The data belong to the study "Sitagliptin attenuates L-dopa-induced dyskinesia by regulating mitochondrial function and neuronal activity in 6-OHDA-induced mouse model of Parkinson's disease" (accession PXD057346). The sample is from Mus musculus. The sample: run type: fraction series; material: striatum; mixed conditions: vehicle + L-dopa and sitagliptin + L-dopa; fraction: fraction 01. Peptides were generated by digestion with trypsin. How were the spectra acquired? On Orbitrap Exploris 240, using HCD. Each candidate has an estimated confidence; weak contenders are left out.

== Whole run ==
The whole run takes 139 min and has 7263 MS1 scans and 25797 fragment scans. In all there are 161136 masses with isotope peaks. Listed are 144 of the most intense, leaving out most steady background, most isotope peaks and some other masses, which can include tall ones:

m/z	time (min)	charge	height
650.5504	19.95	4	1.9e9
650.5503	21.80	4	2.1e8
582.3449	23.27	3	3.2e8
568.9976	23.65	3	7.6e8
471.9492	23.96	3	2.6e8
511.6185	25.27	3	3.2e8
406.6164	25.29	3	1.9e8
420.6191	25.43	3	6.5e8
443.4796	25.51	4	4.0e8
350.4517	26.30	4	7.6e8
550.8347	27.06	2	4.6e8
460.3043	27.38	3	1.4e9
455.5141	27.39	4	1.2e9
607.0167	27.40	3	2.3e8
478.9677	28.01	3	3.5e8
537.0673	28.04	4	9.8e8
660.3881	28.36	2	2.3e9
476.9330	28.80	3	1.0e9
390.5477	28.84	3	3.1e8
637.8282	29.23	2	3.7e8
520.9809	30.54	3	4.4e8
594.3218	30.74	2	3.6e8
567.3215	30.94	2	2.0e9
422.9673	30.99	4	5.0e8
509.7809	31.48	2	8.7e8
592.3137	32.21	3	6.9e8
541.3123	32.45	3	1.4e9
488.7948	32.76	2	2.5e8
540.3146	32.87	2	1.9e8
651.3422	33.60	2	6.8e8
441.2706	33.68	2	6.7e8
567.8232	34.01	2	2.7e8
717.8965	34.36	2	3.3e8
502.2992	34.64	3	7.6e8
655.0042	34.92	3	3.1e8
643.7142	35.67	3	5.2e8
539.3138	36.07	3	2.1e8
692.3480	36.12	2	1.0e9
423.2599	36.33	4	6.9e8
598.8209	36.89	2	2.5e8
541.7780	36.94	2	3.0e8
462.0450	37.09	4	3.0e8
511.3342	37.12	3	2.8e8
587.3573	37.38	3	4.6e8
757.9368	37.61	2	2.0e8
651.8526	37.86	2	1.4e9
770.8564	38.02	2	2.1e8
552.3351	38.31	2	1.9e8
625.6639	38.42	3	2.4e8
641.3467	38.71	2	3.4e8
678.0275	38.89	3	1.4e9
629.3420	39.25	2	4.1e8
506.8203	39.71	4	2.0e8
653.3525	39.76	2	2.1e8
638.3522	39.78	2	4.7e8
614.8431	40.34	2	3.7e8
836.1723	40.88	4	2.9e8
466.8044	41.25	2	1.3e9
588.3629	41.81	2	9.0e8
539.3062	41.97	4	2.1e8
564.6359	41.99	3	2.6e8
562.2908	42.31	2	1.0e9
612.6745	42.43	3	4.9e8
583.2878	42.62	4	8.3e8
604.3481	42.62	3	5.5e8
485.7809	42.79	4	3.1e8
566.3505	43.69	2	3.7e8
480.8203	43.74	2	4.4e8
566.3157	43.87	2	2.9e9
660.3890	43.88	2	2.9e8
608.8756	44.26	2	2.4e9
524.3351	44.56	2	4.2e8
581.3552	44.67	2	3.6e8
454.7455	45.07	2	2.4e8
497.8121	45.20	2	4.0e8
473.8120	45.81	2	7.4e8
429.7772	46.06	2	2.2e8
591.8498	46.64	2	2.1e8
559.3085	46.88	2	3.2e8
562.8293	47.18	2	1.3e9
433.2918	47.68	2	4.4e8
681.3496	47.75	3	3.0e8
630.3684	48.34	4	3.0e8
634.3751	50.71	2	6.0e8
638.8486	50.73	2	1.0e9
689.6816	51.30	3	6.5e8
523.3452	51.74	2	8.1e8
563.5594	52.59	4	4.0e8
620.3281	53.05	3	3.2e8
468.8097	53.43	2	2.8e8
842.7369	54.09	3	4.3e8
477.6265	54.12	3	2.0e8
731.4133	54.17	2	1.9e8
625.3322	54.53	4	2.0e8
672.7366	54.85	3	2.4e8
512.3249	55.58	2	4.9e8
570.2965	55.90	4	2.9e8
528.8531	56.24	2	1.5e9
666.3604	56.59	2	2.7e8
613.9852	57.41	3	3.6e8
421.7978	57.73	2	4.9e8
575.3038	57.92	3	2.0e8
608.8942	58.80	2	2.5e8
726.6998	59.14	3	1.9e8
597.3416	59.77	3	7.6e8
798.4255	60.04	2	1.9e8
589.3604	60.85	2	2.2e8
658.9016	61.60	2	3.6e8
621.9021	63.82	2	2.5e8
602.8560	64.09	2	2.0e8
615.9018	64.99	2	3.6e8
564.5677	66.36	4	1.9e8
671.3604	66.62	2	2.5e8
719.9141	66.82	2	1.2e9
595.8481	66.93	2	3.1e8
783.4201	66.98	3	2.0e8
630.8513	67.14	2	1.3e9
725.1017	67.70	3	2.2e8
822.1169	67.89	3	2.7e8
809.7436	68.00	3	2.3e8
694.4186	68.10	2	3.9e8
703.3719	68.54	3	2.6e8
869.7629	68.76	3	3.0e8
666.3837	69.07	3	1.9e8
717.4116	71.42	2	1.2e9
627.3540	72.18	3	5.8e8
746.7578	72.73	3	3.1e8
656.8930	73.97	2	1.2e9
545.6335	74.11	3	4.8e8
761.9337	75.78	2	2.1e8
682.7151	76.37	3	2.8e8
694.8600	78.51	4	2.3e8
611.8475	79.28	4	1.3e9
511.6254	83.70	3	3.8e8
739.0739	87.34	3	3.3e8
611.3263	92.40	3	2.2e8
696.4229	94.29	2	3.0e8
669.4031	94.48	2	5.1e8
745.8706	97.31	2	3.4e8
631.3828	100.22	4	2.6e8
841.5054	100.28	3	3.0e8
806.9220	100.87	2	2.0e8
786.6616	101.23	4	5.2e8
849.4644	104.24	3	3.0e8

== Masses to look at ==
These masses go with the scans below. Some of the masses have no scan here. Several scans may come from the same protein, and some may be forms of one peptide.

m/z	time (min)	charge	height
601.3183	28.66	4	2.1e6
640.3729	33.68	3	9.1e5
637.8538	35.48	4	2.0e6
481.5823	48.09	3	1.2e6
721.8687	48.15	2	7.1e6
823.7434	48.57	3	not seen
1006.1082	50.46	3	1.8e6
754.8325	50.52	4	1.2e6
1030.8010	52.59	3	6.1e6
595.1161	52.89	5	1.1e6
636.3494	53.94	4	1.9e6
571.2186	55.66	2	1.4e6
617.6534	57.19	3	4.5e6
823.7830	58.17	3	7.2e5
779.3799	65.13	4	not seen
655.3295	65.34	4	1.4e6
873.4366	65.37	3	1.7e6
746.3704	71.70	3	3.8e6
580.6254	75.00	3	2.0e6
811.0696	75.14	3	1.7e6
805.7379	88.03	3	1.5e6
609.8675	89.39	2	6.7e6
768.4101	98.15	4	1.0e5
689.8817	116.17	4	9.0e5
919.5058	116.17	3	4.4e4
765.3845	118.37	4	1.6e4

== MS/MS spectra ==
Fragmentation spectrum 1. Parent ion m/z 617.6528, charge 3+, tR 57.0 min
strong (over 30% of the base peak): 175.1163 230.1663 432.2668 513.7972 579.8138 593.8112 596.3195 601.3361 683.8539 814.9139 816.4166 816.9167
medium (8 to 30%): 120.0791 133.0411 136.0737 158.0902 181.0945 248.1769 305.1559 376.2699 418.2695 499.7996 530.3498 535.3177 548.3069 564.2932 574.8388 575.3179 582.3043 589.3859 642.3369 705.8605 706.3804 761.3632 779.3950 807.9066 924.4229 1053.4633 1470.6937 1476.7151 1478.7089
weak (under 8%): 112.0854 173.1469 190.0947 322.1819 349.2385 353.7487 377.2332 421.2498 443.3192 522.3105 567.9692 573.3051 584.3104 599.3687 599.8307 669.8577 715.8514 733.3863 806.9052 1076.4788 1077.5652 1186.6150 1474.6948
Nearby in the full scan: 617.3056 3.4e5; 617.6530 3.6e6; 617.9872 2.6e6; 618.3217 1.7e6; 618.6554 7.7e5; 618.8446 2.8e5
Top candidate: [TMT6plex]-FK[TMT6plex]EYC[Carbamidomethyl]PM[Oxidation]VFR (confidence 99%)
Fragment matches:
| m/z | ion |
|---|---|
| 112.0854 | immonium R-NH3 |
| 120.0791 | immonium F |
| 133.0411 | immonium C(cam) |
| 136.0737 | immonium Y |
| 158.0902 | y1-NH3 |
| 175.1163 | y1 |
| 230.1663 | cleaved tag |
| 305.1559 | y2-NH3 |
| 322.1819 | y2 |
| 349.2385 | a1 |
| 377.2332 | b1 |
| 421.2498 | y3 |
| 432.2668 | b3^2+ |
| 513.7972 | b4^2+ |
| 593.8112 | b5^2+ |
| 596.3195 | p-CH4SO^3+ |
| 601.3361 | y5-CH4SO |
| 642.3369 | b6^2+ |
| 715.8514 | b7^2+ |
| 761.3632 | y6-CH4SO |
| 924.4229 | y7-CH4SO |
| 1053.4633 | y8-CH4SO |
| 1186.6150 | b5 |

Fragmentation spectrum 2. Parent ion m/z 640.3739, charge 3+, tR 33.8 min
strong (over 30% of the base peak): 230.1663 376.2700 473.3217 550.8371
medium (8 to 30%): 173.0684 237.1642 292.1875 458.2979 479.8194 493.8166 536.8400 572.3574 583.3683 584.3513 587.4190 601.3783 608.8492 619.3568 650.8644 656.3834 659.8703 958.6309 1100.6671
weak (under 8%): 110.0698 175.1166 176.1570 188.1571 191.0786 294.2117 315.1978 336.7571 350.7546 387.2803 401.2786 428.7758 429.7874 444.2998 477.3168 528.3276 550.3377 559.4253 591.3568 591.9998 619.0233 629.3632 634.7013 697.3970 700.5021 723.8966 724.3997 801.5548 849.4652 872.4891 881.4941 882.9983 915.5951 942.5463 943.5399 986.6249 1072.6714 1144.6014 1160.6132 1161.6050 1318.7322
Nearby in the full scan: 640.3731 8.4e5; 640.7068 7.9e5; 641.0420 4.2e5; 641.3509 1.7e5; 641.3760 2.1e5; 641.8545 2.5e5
Top candidate: [TMT6plex]-K[TMT6plex]QSRSQEGSPK[TMT6plex] (confidence 25%)
Fragment matches:
| m/z | ion |
|---|---|
| 230.1663 | cleaved tag |
| 237.1642 | y2^2+ |
| 294.2117 | b1^2+ |
| 376.2700 | y1 |
| 473.3217 | y2 |
| 559.4253 | a1 |
| 587.4190 | b1 |
| 634.7013 | p-NH3^3+ |
| 723.8966 | b9^2+ |
| 724.3997 | b9^2+ M+1 |

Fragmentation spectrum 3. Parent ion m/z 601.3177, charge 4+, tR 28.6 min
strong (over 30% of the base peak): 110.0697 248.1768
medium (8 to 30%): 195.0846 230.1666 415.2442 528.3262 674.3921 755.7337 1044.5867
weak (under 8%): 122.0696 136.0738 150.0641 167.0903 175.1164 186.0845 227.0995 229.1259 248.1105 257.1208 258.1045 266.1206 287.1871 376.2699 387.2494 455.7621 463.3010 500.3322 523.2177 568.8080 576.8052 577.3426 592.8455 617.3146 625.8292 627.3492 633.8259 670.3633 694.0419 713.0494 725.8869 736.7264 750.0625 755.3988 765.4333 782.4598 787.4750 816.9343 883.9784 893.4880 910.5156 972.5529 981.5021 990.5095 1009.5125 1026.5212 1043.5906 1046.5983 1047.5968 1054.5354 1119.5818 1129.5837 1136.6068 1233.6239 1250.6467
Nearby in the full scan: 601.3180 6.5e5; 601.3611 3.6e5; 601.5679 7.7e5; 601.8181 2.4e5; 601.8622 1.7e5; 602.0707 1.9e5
Top candidate: [TMT6plex]-HGAGAEISTVNPEQYSK[TMT6plex]R (confidence 90%)
Fragment matches:
| m/z | ion |
|---|---|
| 110.0697 | immonium H |
| 136.0738 | immonium Y |
| 175.1164 | y1 |
| 186.0845 | GAG internal |
| 230.1666 | cleaved tag |
| 257.1208 | GAGA internal |
| 258.1045 | GAE internal |
| 455.7621 | y5^2+ |
| 568.8080 | y7^2+ |
| 576.8052 | b10^2+ |
| 617.3146 | y8-NH3^2+ |
| 625.8292 | y8^2+ |
| 633.8259 | b11^2+ |
| 725.8869 | y10^2+ |
| 765.4333 | y4-NH3 |
| 782.4598 | y4 |
| 816.9343 | y12-H2O^2+ |
| 893.4880 | y5-NH3 |
| 910.5156 | y5 |
| 981.5021 | y16-NH3^2+ |
| 1009.5125 | y17-H2O^2+ |
| 1119.5818 | y7-NH3 |
| 1136.6068 | y7 |
| 1233.6239 | y8-NH3 |
| 1250.6467 | y8 |

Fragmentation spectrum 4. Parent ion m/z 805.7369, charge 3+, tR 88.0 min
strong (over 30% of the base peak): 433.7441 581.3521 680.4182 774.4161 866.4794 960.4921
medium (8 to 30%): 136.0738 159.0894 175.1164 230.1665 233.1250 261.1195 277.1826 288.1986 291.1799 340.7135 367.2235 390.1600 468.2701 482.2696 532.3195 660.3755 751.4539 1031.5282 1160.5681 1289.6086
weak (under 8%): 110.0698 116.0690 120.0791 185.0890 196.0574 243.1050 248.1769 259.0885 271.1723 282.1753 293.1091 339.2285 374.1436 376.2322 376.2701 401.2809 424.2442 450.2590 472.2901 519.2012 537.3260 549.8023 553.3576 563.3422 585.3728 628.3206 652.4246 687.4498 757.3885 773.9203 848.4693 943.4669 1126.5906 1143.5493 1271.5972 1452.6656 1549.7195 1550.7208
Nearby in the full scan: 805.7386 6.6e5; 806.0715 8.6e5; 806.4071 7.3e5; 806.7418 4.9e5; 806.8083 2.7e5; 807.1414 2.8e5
Top candidate: [TMT6plex]-HTLVADPYEEAWNQMLLR (confidence 99%)
Fragment matches:
| m/z | ion |
|---|---|
| 110.0698 | immonium H |
| 136.0738 | immonium Y |
| 159.0894 | immonium W |
| 175.1164 | y1 |
| 230.1665 | cleaved tag |
| 233.1250 | PY-CO internal |
| 243.1050 | NQ internal |
| 259.0885 | EE internal |
| 261.1195 | PY internal |
| 271.1723 | y2-NH3 |
| 282.1753 | b3-H2O^2+ |
| 288.1986 | y2 |
| 291.1799 | b3^2+ |
| 293.1091 | YE internal |
| 339.2285 | a1 |
| 340.7135 | b4^2+ |
| 367.2235 | b1 |
| 374.1436 | NQM internal |
| 376.2322 | b5^2+ |
| 390.1600 | PYE internal |
| 401.2809 | y3 |
| 433.7441 | b6^2+ |
| 450.2590 | b2-H2O |
| 468.2701 | b2 |
| 482.2696 | b7^2+ |
| 519.2012 | PYEE internal |
| 532.3195 | y4 |
| 553.3576 | a3 |
| 563.3422 | b3-H2O |
| 581.3521 | b3 |
| 628.3206 | b9^2+ |
| 652.4246 | a4 |
| 660.3755 | y5 |
| 680.4182 | b4 |
| 751.4539 | b5 |
| 757.3885 | y6-NH3 |
| 774.4161 | y6 |
| 848.4693 | b6-H2O |
| 866.4794 | b6 |
| 943.4669 | y7-NH3 |
| 960.4921 | y7 |
| 1031.5282 | y8 |
| 1126.5906 | b8 |
| 1143.5493 | y9-NH3 |
| 1160.5681 | y9 |
| 1271.5972 | y10-H2O |
| 1289.6086 | y10 |
| 1452.6656 | y11 |
| 1549.7195 | y12 |
| 1550.7208 | y12 M+1 |

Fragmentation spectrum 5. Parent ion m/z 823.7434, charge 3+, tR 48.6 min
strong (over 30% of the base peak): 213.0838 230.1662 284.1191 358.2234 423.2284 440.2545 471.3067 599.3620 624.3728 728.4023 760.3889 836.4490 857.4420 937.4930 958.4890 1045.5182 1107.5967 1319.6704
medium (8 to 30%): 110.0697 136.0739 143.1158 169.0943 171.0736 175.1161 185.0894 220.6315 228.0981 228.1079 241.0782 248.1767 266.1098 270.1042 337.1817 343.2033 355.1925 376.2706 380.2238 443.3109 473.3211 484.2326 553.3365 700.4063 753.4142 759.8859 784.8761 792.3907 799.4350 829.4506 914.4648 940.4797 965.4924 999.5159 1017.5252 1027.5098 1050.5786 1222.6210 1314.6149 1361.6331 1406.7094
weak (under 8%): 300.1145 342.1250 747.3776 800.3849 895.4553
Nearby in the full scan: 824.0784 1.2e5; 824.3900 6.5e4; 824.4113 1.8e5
Top candidate: no reliable match

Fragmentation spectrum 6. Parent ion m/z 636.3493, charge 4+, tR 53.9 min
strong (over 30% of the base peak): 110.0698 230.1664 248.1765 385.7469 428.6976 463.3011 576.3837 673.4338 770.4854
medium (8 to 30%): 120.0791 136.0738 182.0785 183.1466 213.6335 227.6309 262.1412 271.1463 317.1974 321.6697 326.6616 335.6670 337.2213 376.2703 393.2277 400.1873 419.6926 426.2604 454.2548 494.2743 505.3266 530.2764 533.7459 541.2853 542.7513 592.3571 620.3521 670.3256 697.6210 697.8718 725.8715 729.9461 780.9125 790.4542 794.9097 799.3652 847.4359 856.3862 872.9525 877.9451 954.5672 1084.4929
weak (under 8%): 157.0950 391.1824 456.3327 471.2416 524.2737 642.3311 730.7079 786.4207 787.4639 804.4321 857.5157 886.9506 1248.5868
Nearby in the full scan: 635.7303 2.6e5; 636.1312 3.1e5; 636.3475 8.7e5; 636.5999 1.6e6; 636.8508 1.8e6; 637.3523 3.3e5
Top candidate: [TMT6plex]-SHSEEGLDFK[TMT6plex]PSPPLSK[TMT6plex] (confidence 99%)
Fragment matches:
| m/z | ion |
|---|---|
| 110.0698 | immonium H |
| 120.0791 | immonium F |
| 227.6309 | b2^2+ |
| 230.1664 | cleaved tag |
| 262.1412 | b3-H2O^2+ |
| 271.1463 | b3^2+ |
| 317.1974 | b1 |
| 326.6616 | b4-H2O^2+ |
| 335.6670 | b4^2+ |
| 337.2213 | y4^2+ |
| 376.2703 | y1 |
| 385.7469 | y5^2+ |
| 391.1824 | b5-H2O^2+ |
| 400.1873 | b5^2+ |
| 419.6926 | b6-H2O^2+ |
| 426.2604 | a2 |
| 428.6976 | b6^2+ |
| 454.2548 | b2 |
| 463.3011 | y2 |
| 505.3266 | FK[TMT6plex] internal |
| 530.2764 | b10^3+ |
| 533.7459 | b8-H2O^2+ |
| 541.2853 | b3 |
| 542.7513 | b8^2+ |
| 576.3837 | y3 |
| 620.3521 | DFK[TMT6plex] internal |
| 642.3311 | a4 |
| 670.3256 | b4 |
| 673.4338 | y4 |
| 729.9461 | y9^2+ |
| 770.4854 | y5 |
| 787.4639 | y10^2+ |
| 794.9097 | b10^2+ |
| 799.3652 | b5 |
| 856.3862 | b6 |
| 857.5157 | y6 |
| 877.9451 | b12-H2O^2+ |
| 886.9506 | b12^2+ |
| 954.5672 | y7 |
| 1084.4929 | b8 |

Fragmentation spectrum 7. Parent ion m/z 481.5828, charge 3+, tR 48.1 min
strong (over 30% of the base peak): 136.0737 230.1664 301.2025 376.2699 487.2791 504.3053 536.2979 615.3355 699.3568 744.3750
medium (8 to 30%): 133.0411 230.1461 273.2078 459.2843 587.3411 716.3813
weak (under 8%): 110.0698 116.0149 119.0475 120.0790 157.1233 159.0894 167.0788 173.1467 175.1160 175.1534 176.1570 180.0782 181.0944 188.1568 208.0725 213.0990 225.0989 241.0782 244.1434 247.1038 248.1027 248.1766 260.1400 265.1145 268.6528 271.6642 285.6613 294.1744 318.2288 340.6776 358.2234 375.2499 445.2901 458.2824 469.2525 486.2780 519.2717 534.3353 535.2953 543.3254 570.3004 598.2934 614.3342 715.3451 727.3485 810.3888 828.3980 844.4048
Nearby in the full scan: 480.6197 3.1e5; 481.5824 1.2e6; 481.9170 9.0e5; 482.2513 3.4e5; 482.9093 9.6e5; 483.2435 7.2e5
Top candidate: [TMT6plex]-AWQEYC[Carbamidomethyl]K[TMT6plex] (confidence 99%)
Fragment matches:
| m/z | ion |
|---|---|
| 133.0411 | immonium C(cam) |
| 136.0737 | immonium Y |
| 159.0894 | immonium W |
| 230.1664 | cleaved tag |
| 260.1400 | y2-NH3^2+ |
| 268.6528 | y2^2+ |
| 273.2078 | a1 |
| 301.2025 | b1 |
| 376.2699 | y1 |
| 459.2843 | a2 |
| 487.2791 | b2 |
| 519.2717 | y2-NH3 |
| 536.2979 | y2 |
| 587.3411 | a3 |
| 615.3355 | b3 |
| 699.3568 | y3 |
| 716.3813 | a4 |
| 727.3485 | b4-NH3 |
| 744.3750 | b4 |
| 810.3888 | y4-H2O |
| 828.3980 | y4 |

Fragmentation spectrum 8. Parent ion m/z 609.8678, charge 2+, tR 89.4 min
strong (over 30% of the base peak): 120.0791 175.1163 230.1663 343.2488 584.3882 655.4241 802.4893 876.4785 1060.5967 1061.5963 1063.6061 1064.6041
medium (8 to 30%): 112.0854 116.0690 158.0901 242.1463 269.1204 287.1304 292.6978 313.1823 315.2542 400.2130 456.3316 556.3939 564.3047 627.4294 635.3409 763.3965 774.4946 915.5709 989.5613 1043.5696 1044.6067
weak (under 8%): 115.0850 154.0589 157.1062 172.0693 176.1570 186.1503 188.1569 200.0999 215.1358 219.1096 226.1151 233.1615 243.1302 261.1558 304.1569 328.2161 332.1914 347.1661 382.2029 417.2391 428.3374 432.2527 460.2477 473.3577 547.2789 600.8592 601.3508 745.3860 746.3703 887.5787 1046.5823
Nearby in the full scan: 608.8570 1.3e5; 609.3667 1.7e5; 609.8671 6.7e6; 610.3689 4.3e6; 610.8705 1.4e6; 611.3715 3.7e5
Top candidate: [TMT6plex]-LLQAFLER (confidence 99%)
Fragment matches:
| m/z | ion |
|---|---|
| 112.0854 | immonium R-NH3 |
| 120.0791 | immonium F |
| 157.1062 | y1-H2O |
| 158.0901 | y1-NH3 |
| 175.1163 | y1 |
| 200.0999 | QA internal |
| 215.1358 | LE-CO internal |
| 219.1096 | AF internal |
| 230.1663 | cleaved tag |
| 233.1615 | FL-CO internal |
| 242.1463 | LQ internal |
| 243.1302 | LE internal |
| 261.1558 | FL internal |
| 287.1304 | y2-NH3 |
| 304.1569 | y2 |
| 313.1823 | LQA internal |
| 315.2542 | a1 |
| 332.1914 | AFL internal |
| 343.2488 | b1 |
| 347.1661 | QAF internal |
| 382.2029 | y6^2+ |
| 400.2130 | y3-NH3 |
| 417.2391 | y3 |
| 428.3374 | a2 |
| 456.3316 | b2 |
| 460.2477 | LQAF internal |
| 547.2789 | y4-NH3 |
| 556.3939 | a3 |
| 564.3047 | y4 |
| 584.3882 | b3 |
| 600.8592 | p-H2O^2+ |
| 601.3508 | p-NH3^2+ |
| 627.4294 | a4 |
| 635.3409 | y5 |
| 655.4241 | b4 |
| 745.3860 | y6-H2O |
| 746.3703 | y6-NH3 |
| 763.3965 | y6 |
| 774.4946 | a5 |
| 802.4893 | b5 |
| 876.4785 | y7 |
| 887.5787 | a6 |
| 915.5709 | b6 |
| 1044.6067 | b7 |

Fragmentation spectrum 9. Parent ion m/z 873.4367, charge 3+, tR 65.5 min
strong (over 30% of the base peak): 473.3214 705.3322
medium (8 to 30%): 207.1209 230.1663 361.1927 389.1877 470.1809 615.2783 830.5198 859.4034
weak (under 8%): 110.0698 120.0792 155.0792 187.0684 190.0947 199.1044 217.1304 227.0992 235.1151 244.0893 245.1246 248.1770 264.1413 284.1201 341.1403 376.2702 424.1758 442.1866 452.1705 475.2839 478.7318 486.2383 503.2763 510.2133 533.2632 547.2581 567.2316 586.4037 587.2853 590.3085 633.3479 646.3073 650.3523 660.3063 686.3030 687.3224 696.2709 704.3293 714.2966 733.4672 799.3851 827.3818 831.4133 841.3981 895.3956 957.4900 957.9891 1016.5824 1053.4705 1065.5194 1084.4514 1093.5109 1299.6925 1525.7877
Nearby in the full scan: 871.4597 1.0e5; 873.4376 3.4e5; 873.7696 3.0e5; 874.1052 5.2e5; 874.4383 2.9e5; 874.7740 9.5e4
Top candidate: [TMT6plex]-C[Carbamidomethyl]LSDPGPHPEPGEGEPFIPK[TMT6plex] (confidence 99%)
Fragment matches:
| m/z | ion |
|---|---|
| 110.0698 | immonium H |
| 120.0792 | immonium F |
| 155.0792 | PG internal |
| 187.0684 | GE internal |
| 199.1044 | PE-CO internal |
| 207.1209 | PH-CO internal |
| 217.1304 | PF-CO internal |
| 227.0992 | PE internal |
| 230.1663 | cleaved tag |
| 235.1151 | PH internal |
| 244.0893 | GEG internal |
| 245.1246 | PF internal |
| 284.1201 | EPG internal |
| 341.1403 | PGEG internal |
| 376.2702 | y1 |
| 389.1877 | PGPH internal |
| 470.1809 | PGEGE internal |
| 473.3214 | y2 |
| 475.2839 | a2 |
| 486.2383 | PGPHP internal |
| 503.2763 | b2 |
| 510.2133 | PEPGE internal |
| 547.2581 | b8^2+ |
| 567.2316 | PEPGEG internal |
| 586.4037 | y3 |
| 590.3085 | b3 |
| 615.2783 | PGPHPE internal |
| 650.3523 | y10^2+ |
| 660.3063 | b10^2+ |
| 687.3224 | b4-H2O |
| 705.3322 | b4 |
| 733.4672 | y4 |
| 830.5198 | y5 |
| 831.4133 | a6 |
| 841.3981 | b6-H2O |
| 859.4034 | b6 |
| 957.4900 | y16^2+ |
| 957.9891 | y16^2+ M+1 |
| 1016.5824 | y7 |
| 1065.5194 | a8 |
| 1093.5109 | b8 |
| 1299.6925 | y10 |
| 1525.7877 | y12 |

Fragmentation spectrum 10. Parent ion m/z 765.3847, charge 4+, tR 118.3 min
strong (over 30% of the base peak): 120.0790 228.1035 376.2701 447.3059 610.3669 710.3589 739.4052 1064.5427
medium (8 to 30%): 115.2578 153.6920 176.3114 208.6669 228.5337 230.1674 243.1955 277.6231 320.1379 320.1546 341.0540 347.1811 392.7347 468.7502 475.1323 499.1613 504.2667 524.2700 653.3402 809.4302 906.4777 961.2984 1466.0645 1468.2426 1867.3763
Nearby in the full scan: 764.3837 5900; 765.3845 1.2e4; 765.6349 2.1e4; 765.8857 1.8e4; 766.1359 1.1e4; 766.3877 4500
Top candidate: [TMT6plex]-FFEGPVTGIFSGYVNSM[Oxidation]LQEYAK[TMT6plex] (confidence 90%)
Fragment matches:
| m/z | ion |
|---|---|
| 120.0790 | immonium F |
| 230.1674 | cleaved tag |
| 320.1546 | GYV internal |
| 376.2701 | y1 |
| 447.3059 | y2 |
| 610.3669 | y3 |
| 653.3402 | b3 |
| 710.3589 | b4 |
| 739.4052 | y4 |
| 906.4777 | b6 |
| 1064.5427 | b8 |

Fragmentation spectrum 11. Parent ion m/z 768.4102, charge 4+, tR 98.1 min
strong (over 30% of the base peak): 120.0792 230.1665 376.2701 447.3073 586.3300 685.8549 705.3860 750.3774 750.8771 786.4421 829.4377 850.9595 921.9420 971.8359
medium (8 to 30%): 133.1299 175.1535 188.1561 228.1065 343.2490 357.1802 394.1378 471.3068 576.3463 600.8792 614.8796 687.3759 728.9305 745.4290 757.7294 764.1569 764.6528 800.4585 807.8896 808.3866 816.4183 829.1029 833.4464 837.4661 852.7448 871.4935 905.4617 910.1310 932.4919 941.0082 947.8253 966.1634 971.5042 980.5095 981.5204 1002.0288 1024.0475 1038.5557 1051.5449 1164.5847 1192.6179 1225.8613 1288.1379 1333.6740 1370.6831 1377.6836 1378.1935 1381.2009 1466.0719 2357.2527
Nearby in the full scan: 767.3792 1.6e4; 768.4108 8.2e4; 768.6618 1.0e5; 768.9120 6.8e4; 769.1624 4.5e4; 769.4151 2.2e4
Top candidate: [TMT6plex]-LQDTIAK[TMT6plex]VEDEYRAFQEEAK[TMT6plex] (confidence 99%)
Fragment matches:
| m/z | ion |
|---|---|
| 120.0792 | immonium F |
| 230.1665 | cleaved tag |
| 343.2490 | b1 |
| 376.2701 | y1 |
| 447.3073 | y2 |
| 471.3068 | b2 |
| 576.3463 | y3 |
| 586.3300 | b3 |
| 614.8796 | b7^2+ |
| 685.8549 | y9^2+ |
| 687.3759 | b4 |
| 705.3860 | y4 |
| 728.9305 | b9^2+ |
| 750.3774 | y10^2+ |
| 750.8771 | y10^2+ M+1 |
| 757.7294 | y15^3+ |
| 764.1569 | p-NH3^4+ |
| 786.4421 | b10^2+ |
| 800.4585 | b5 |
| 807.8896 | y11^2+ |
| 816.4183 | y5-NH3 |
| 829.1029 | y17^3+ |
| 833.4464 | y5 |
| 850.9595 | b11^2+ |
| 871.4935 | b6 |
| 910.1310 | y19^3+ |
| 921.9420 | y13^2+ |
| 932.4919 | b12^2+ |
| 980.5095 | y6 |
| 981.5204 | y6 M+1 |
| 1002.0288 | b13-NH3^2+ |
| 1051.5449 | y7 |
| 1192.6179 | y16^2+ |

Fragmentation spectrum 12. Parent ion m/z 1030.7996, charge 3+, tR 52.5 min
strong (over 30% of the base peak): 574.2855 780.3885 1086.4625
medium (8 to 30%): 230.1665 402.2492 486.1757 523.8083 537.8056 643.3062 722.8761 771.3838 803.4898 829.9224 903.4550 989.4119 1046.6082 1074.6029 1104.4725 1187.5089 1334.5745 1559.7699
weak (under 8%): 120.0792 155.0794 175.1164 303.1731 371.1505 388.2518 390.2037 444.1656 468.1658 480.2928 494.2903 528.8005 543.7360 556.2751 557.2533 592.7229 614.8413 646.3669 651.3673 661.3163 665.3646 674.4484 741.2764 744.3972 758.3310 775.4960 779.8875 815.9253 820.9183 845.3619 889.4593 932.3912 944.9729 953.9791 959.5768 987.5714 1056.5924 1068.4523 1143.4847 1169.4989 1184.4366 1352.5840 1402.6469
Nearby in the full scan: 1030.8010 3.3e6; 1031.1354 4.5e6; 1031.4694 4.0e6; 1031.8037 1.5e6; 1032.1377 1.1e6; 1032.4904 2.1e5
Top candidate: [TMT6plex]-SK[TMT6plex]EPSSPGTDDVFTPGSSDS[Phospho]PSSQR (confidence 98%)
Fragment matches:
| m/z | ion |
|---|---|
| 120.0792 | immonium F |
| 155.0794 | PG internal |
| 175.1164 | y1 |
| 230.1665 | cleaved tag |
| 303.1731 | y2 |
| 371.1505 | PGTD internal |
| 390.2037 | y3 |
| 402.2492 | b3^2+ |
| 444.1656 | PGSSD internal |
| 486.1757 | PGTDD internal |
| 494.2903 | b5^2+ |
| 528.8005 | b6-H2O^2+ |
| 537.8056 | b6^2+ |
| 543.7360 | y11-H3PO4^2+ |
| 556.2751 | y5-H2O |
| 557.2533 | y5-NH3 |
| 574.2855 | y5 |
| 592.7229 | y11^2+ |
| 614.8413 | b8^2+ |
| 643.3062 | y6-H3PO4 |
| 665.3646 | b9^2+ |
| 674.4484 | b2 |
| 722.8761 | b10^2+ |
| 741.2764 | y6 |
| 758.3310 | y7-H3PO4 |
| 771.3838 | b11-H2O^2+ |
| 775.4960 | a3 |
| 780.3885 | b11^2+ |
| 803.4898 | b3 |
| 820.9183 | b12-H2O^2+ |
| 829.9224 | b12^2+ |
| 845.3619 | y8-H3PO4 |
| 903.4550 | b13^2+ |
| 932.3912 | y9-H3PO4 |
| 944.9729 | b14-H2O^2+ |
| 953.9791 | b14^2+ |
| 959.5768 | a5 |
| 987.5714 | b5 |
| 989.4119 | y10-H3PO4 |
| 1046.6082 | a6 |
| 1056.5924 | b6-H2O |
| 1074.6029 | b6 |
| 1086.4625 | y11-H3PO4 |
| 1184.4366 | y11 |
| 1187.5089 | y12-H3PO4 |
| 1334.5745 | y13-H3PO4 |
| 1559.7699 | b11 |

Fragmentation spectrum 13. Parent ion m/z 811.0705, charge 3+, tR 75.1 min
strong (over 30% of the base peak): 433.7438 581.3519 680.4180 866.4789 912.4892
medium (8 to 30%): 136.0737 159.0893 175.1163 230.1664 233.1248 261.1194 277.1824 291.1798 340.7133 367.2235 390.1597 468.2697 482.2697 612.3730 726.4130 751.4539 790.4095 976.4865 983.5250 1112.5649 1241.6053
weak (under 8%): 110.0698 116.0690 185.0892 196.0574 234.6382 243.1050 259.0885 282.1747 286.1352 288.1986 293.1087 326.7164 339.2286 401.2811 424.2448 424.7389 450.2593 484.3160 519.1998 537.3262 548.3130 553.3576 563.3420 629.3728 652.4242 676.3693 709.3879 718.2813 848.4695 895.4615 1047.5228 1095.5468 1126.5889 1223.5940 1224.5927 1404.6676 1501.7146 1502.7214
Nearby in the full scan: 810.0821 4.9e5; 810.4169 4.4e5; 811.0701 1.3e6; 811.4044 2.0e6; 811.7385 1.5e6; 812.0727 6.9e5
Against scan 4, the neutral mass is about 16.00 Da heavier. Shared peaks include that scan's b5, b6, b6^2+, b7^2+, b8, y1, y2 and y3. Moved by the same mass: that scan's y4 to 548.3130, y5 to 676.3693, y6 to 790.4095, y7 to 976.4865, y8 to 1047.5228.
Top candidate: [TMT6plex]-HTLVADPYEEAWNQM[Oxidation]LLR (confidence 99%)
Fragment matches:
| m/z | ion |
|---|---|
| 110.0698 | immonium H |
| 136.0737 | immonium Y |
| 159.0893 | immonium W |
| 175.1163 | y1 |
| 230.1664 | cleaved tag |
| 233.1248 | PY-CO internal |
| 234.6382 | b2^2+ |
| 243.1050 | NQ internal |
| 259.0885 | EE internal |
| 261.1194 | PY internal |
| 282.1747 | b3-H2O^2+ |
| 286.1352 | VAD internal |
| 288.1986 | y2 |
| 291.1798 | b3^2+ |
| 293.1087 | YE internal |
| 339.2286 | a1 |
| 340.7133 | b4^2+ |
| 367.2235 | b1 |
| 390.1597 | PYE internal |
| 401.2811 | y3 |
| 424.7389 | b6-H2O^2+ |
| 433.7438 | b6^2+ |
| 450.2593 | b2-H2O |
| 468.2697 | b2 |
| 482.2697 | b7^2+ |
| 484.3160 | y4-CH4SO |
| 519.1998 | PYEE internal |
| 548.3130 | y4 |
| 553.3576 | a3 |
| 563.3420 | b3-H2O |
| 581.3519 | b3 |
| 612.3730 | y5-CH4SO |
| 652.4242 | a4 |
| 676.3693 | y5 |
| 680.4180 | b4 |
| 726.4130 | y6-CH4SO |
| 751.4539 | b5 |
| 790.4095 | y6 |
| 848.4695 | b6-H2O |
| 866.4789 | b6 |
| 912.4892 | y7-CH4SO |
| 976.4865 | y7 |
| 983.5250 | y8-CH4SO |
| 1047.5228 | y8 |
| 1112.5649 | y9-CH4SO |
| 1126.5889 | b8 |
| 1241.6053 | y10-CH4SO |
| 1404.6676 | y11-CH4SO |
| 1501.7146 | y12-CH4SO |
| 1502.7214 | y12-CH4SO M+1 |

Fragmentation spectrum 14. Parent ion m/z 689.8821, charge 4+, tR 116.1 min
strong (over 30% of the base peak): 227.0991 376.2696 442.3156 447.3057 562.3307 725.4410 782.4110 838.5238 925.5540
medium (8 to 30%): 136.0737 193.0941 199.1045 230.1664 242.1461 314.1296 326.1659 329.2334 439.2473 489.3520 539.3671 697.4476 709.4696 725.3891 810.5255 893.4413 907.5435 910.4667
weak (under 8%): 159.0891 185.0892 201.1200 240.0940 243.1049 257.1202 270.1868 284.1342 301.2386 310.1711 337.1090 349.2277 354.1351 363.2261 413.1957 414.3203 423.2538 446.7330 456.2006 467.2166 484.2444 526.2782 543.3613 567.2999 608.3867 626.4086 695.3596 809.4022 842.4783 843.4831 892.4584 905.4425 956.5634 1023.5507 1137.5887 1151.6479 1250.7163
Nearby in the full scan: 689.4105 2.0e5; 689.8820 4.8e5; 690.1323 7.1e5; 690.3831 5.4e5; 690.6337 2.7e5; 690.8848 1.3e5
Top candidate: [TMT6plex]-VLPWLSPEVLQQNLQGYDAK[TMT6plex] (confidence 99%)
Fragment matches:
| m/z | ion |
|---|---|
| 136.0737 | immonium Y |
| 159.0891 | immonium W |
| 185.0892 | SP internal |
| 199.1045 | PE-CO internal |
| 201.1200 | LS internal |
| 227.0991 | PE internal |
| 230.1664 | cleaved tag |
| 242.1461 | LQ internal |
| 243.1049 | QN internal |
| 257.1202 | QQ internal |
| 284.1342 | PW internal |
| 301.2386 | a1 |
| 314.1296 | SPE internal |
| 326.1659 | PEV internal |
| 329.2334 | b1 |
| 376.2696 | y1 |
| 413.1957 | SPEV internal |
| 414.3203 | a2 |
| 439.2473 | PEVL internal |
| 442.3156 | b2 |
| 446.7330 | y6-H2O^2+ |
| 447.3057 | y2 |
| 484.2444 | PWLS internal |
| 539.3671 | b3 |
| 562.3307 | y3 |
| 695.3596 | PEVLQQ internal |
| 697.4476 | a4 |
| 725.3891 | y4 |
| 725.4410 | b4 |
| 782.4110 | y5 |
| 810.5255 | a5 |
| 838.5238 | b5 |
| 892.4584 | y6-H2O |
| 893.4413 | y6-NH3 |
| 907.5435 | b6-H2O |
| 910.4667 | y6 |
| 925.5540 | b6 |
| 1023.5507 | y7 |
| 1137.5887 | y8 |
| 1151.6479 | b8 |
| 1250.7163 | b9 |

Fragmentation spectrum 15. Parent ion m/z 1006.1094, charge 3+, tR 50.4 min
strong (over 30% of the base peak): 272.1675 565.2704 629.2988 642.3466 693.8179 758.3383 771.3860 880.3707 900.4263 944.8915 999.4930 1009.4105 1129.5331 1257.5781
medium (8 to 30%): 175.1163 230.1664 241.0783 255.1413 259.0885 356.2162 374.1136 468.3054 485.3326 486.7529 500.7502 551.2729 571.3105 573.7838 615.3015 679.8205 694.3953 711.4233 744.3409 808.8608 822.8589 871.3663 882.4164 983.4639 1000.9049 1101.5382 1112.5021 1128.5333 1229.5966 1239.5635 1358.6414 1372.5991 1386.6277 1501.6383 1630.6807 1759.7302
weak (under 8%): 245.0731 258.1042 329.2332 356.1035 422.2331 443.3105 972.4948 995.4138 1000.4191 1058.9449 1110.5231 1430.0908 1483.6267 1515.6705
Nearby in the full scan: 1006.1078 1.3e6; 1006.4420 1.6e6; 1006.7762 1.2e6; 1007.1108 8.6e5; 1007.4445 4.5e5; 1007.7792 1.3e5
Top candidate: [TMT6plex]-VRPEC[Carbamidomethyl]EEQEEEDEEVEEAGLEPR (confidence 99%)
Fragment matches:
| m/z | ion |
|---|---|
| 175.1163 | y1 |
| 230.1664 | cleaved tag |
| 241.0783 | EE-H2O internal |
| 245.0731 | ED internal |
| 255.1413 | y2-NH3 |
| 258.1042 | EQ internal |
| 259.0885 | EE internal |
| 272.1675 | y2 |
| 329.2332 | b1 |
| 356.1035 | EED-H2O internal |
| 356.2162 | b4^2+ |
| 374.1136 | EED internal |
| 468.3054 | b2-NH3 |
| 485.3326 | b2 |
| 500.7502 | b6^2+ |
| 565.2704 | b7^2+ |
| 571.3105 | y5 |
| 629.2988 | b8^2+ |
| 642.3466 | y6 |
| 693.8179 | b9^2+ |
| 694.3953 | b4-NH3 |
| 711.4233 | b4 |
| 758.3383 | b10^2+ |
| 771.3860 | y7 |
| 822.8589 | b11^2+ |
| 871.3663 | b12-H2O^2+ |
| 880.3707 | b12^2+ |
| 882.4164 | y8-H2O |
| 900.4263 | y8 |
| 944.8915 | b13^2+ |
| 983.4639 | b6-NH3 |
| 999.4930 | y9 |
| 1000.9049 | b14-NH3^2+ |
| 1009.4105 | b14^2+ |
| 1058.9449 | b15^2+ |
| 1101.5382 | a7 |
| 1110.5231 | y10-H2O |
| 1112.5021 | b7-NH3 |
| 1128.5333 | y10 |
| 1129.5331 | b7 |
| 1239.5635 | y11-H2O |
| 1257.5781 | y11 |
| 1358.6414 | a9 |
| 1372.5991 | y12 |
| 1386.6277 | b9 |
| 1483.6267 | y13-H2O |
| 1501.6383 | y13 |
| 1515.6705 | b10 |
| 1630.6807 | y14 |
| 1759.7302 | b12 |

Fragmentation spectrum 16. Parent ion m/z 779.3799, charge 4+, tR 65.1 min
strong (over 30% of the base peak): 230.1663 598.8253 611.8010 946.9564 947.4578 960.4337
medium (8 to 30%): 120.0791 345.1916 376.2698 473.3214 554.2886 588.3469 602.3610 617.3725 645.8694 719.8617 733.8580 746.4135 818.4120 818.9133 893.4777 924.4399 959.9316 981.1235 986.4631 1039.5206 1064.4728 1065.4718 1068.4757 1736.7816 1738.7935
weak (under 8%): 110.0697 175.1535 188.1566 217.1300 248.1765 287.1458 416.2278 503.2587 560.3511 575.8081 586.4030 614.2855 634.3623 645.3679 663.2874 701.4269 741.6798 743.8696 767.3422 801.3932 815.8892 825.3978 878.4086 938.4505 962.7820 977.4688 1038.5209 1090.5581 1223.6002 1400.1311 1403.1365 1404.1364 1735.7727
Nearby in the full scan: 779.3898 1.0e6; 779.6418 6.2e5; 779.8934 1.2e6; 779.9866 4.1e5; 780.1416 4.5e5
Top candidate: [TMT6plex]-DASC[Carbamidomethyl]SK[TMT6plex]DPFYSSDFRFEGSPK[TMT6plex] (confidence 99%)
Fragment matches:
| m/z | ion |
|---|---|
| 120.0791 | immonium F |
| 230.1663 | cleaved tag |
| 345.1916 | b1 |
| 376.2698 | y1 |
| 416.2278 | b2 |
| 473.3214 | y2 |
| 503.2587 | b3 |
| 554.2886 | b6^2+ |
| 560.3511 | y3 |
| 598.8253 | y8^2+ |
| 611.8010 | b7^2+ |
| 617.3725 | y4 |
| 663.2874 | b4 |
| 733.8580 | b9^2+ |
| 746.4135 | y5 |
| 815.8892 | y12-H2O^2+ |
| 893.4777 | y6 |
| 938.4505 | y14-NH3^2+ |
| 946.9564 | y14^2+ |
| 947.4578 | y14^2+ M+1 |
| 959.9316 | b13^2+ |
| 960.4337 | b13^2+ M+1 |

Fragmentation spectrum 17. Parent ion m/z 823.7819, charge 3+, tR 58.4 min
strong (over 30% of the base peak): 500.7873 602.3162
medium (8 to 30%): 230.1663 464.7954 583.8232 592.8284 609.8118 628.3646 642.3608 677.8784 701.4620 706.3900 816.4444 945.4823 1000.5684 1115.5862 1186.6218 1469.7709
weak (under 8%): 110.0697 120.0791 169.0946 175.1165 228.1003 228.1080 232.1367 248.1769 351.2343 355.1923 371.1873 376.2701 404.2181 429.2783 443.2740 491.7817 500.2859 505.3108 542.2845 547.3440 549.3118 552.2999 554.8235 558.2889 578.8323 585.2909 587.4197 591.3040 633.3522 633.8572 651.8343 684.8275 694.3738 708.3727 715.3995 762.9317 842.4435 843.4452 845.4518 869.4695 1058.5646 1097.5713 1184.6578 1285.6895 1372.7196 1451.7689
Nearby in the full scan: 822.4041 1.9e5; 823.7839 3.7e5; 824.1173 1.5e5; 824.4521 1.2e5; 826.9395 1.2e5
Top candidate: [TMT6plex]-K[TMT6plex]NPSDPSVAGLETIPTATGR (confidence 99%)
Fragment matches:
| m/z | ion |
|---|---|
| 175.1165 | y1 |
| 230.1663 | cleaved tag |
| 232.1367 | y2 |
| 351.2343 | b2^2+ |
| 355.1923 | PSVA internal |
| 371.1873 | AGLE internal |
| 404.2181 | y4 |
| 443.2740 | b4^2+ |
| 491.7817 | b5-H2O^2+ |
| 500.7873 | b5^2+ |
| 549.3118 | b6^2+ |
| 583.8232 | b7-H2O^2+ |
| 585.2909 | y6-NH3 |
| 587.4197 | b1 |
| 592.8284 | b7^2+ |
| 602.3162 | y6 |
| 633.3522 | b8-H2O^2+ |
| 642.3608 | b8^2+ |
| 677.8784 | b9^2+ |
| 701.4620 | b2 |
| 706.3900 | b10^2+ |
| 715.3995 | y7 |
| 762.9317 | b11^2+ |
| 816.4444 | y8 |
| 869.4695 | b13-NH3^2+ |
| 945.4823 | y9 |
| 1000.5684 | b5 |
| 1058.5646 | y10 |
| 1097.5713 | y11-H2O |
| 1115.5862 | y11 |
| 1184.6578 | b7 |
| 1186.6218 | y12 |
| 1285.6895 | y13 |
| 1372.7196 | y14 |
| 1451.7689 | y15-H2O |
| 1469.7709 | y15 |

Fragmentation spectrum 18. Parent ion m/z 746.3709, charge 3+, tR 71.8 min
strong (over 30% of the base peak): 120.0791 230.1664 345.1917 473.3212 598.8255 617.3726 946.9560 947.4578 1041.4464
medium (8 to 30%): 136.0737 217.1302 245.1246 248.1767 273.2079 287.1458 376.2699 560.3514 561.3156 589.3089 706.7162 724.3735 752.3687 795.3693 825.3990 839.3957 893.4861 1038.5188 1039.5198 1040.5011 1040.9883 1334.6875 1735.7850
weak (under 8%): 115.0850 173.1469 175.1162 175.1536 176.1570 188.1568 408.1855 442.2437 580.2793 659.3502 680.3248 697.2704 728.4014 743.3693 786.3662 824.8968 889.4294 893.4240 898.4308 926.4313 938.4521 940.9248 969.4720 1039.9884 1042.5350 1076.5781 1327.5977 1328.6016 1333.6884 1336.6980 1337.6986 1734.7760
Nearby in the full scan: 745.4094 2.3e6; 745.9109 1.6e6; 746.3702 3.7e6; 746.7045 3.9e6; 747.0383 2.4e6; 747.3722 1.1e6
Relative to scan 16, this peptide measures about 877.40 Da lighter. The peaks in common include scan 16's b1, y1, y2, y3, y4, y6, y8^2+ and y14^2+.
Top candidate: [TMT6plex]-DPFYSSDFRFEGSPK[TMT6plex] (confidence 99%)
Fragment matches:
| m/z | ion |
|---|---|
| 120.0791 | immonium F |
| 136.0737 | immonium Y |
| 217.1302 | PF-CO internal |
| 230.1664 | cleaved tag |
| 245.1246 | PF internal |
| 345.1917 | b1 |
| 376.2699 | y1 |
| 408.1855 | PFY internal |
| 442.2437 | b2 |
| 473.3212 | y2 |
| 560.3514 | y3 |
| 561.3156 | a3 |
| 580.2793 | FRFE internal |
| 589.3089 | b3 |
| 598.8255 | y8^2+ |
| 617.3726 | y4 |
| 697.2704 | PFYSSD internal |
| 724.3735 | a4 |
| 728.4014 | y5-H2O |
| 743.3693 | y11^2+ |
| 752.3687 | b4 |
| 824.8968 | y12^2+ |
| 825.3990 | y12^2+ M+1 |
| 839.3957 | b5 |
| 889.4294 | y13-H2O^2+ |
| 893.4861 | y6 |
| 898.4308 | y13^2+ |
| 926.4313 | b6 |
| 938.4521 | y14-NH3^2+ |
| 946.9560 | y14^2+ |
| 947.4578 | y14^2+ M+1 |
| 1327.5977 | b9-NH3 |
| 1328.6016 | b9-NH3 M+1 |

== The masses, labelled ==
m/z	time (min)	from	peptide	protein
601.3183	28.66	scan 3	[TMT6plex]-HGAGAEISTVNPEQYSK[TMT6plex]R	Pip4k2a (or a close relative)
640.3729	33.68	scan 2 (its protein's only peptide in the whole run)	[TMT6plex]-K[TMT6plex]QSRSQEGSPK[TMT6plex] (only a guess)	Best3, if the peptide is right (rests on one peptide)
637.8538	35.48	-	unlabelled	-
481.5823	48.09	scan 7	[TMT6plex]-AWQEYC[Carbamidomethyl]K[TMT6plex]	Tm7sf2
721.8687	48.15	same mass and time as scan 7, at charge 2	[TMT6plex]-AWQEYC[Carbamidomethyl]K[TMT6plex]	Tm7sf2
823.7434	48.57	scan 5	unlabelled	-
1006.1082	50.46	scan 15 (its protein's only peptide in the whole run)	[TMT6plex]-VRPEC[Carbamidomethyl]EEQEEEDEEVEEAGLEPR	Nacad (rests on one peptide)
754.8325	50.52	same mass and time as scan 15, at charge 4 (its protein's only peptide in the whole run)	[TMT6plex]-VRPEC[Carbamidomethyl]EEQEEEDEEVEEAGLEPR	Nacad (rests on one peptide)
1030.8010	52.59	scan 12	[TMT6plex]-SK[TMT6plex]EPSSPGTDDVFTPGSSDS[Phospho]PSSQR	Slc9a1
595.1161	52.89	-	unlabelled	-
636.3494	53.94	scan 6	[TMT6plex]-SHSEEGLDFK[TMT6plex]PSPPLSK[TMT6plex]	Clmn
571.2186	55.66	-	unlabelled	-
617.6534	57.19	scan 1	[TMT6plex]-FK[TMT6plex]EYC[Carbamidomethyl]PM[Oxidation]VFR	Pip4k2a (or a close relative)
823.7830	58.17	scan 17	[TMT6plex]-K[TMT6plex]NPSDPSVAGLETIPTATGR	Tm7sf2
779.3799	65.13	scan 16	[TMT6plex]-DASC[Carbamidomethyl]SK[TMT6plex]DPFYSSDFRFEGSPK[TMT6plex]	Clmn
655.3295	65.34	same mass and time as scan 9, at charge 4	[TMT6plex]-C[Carbamidomethyl]LSDPGPHPEPGEGEPFIPK[TMT6plex]	Slc9a1
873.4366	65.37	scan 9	[TMT6plex]-C[Carbamidomethyl]LSDPGPHPEPGEGEPFIPK[TMT6plex]	Slc9a1
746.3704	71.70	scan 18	[TMT6plex]-DPFYSSDFRFEGSPK[TMT6plex]	Clmn
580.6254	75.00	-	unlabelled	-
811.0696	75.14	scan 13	[TMT6plex]-HTLVADPYEEAWNQM[Oxidation]LLR	Slc9a1
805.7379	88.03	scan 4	[TMT6plex]-HTLVADPYEEAWNQMLLR	Slc9a1
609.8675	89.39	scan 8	[TMT6plex]-LLQAFLER	Cse1l
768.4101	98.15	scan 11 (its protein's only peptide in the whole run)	[TMT6plex]-LQDTIAK[TMT6plex]VEDEYRAFQEEAK[TMT6plex]	Specc1l (rests on one peptide)
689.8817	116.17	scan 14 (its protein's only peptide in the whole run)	[TMT6plex]-VLPWLSPEVLQQNLQGYDAK[TMT6plex]	Strada (rests on one peptide)
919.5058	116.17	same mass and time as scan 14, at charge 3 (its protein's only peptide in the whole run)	[TMT6plex]-VLPWLSPEVLQQNLQGYDAK[TMT6plex]	Strada (rests on one peptide)
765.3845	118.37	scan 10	[TMT6plex]-FFEGPVTGIFSGYVNSM[Oxidation]LQEYAK[TMT6plex]	Cse1l

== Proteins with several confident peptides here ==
- Scans 1 and 3: 2 peptides of Phosphatidylinositol 5-phosphate 4-kinase type-2 alpha (Pip4k2a, O70172). These scans cover residues 90-99 and 379-396 of its 405 residues. Each could also come from a close relative.
- Scans 4, 9, 12 and 13: 3 peptides of Sodium/hydrogen exchanger 1 (Slc9a1, Q61165). These scans cover residues 656-673, 771-795 and 799-818 of its 820 residues.
- Scans 6, 16 and 18: 3 peptides of Calmin (Clmn, Q8C5W0). These scans cover residues 435-455 and 713-729 of its 1052 residues.
- Scans 7 and 17: 2 peptides of Delta(14)-sterol reductase TM7SF2 (Tm7sf2, Q71KT5). These scans cover residues 316-335 and 401-407 of its 418 residues.
- Scans 8 and 10: 2 peptides of Exportin-2 (Cse1l, Q9ERK4). These scans cover residues 396-418 and 707-714 of its 971 residues.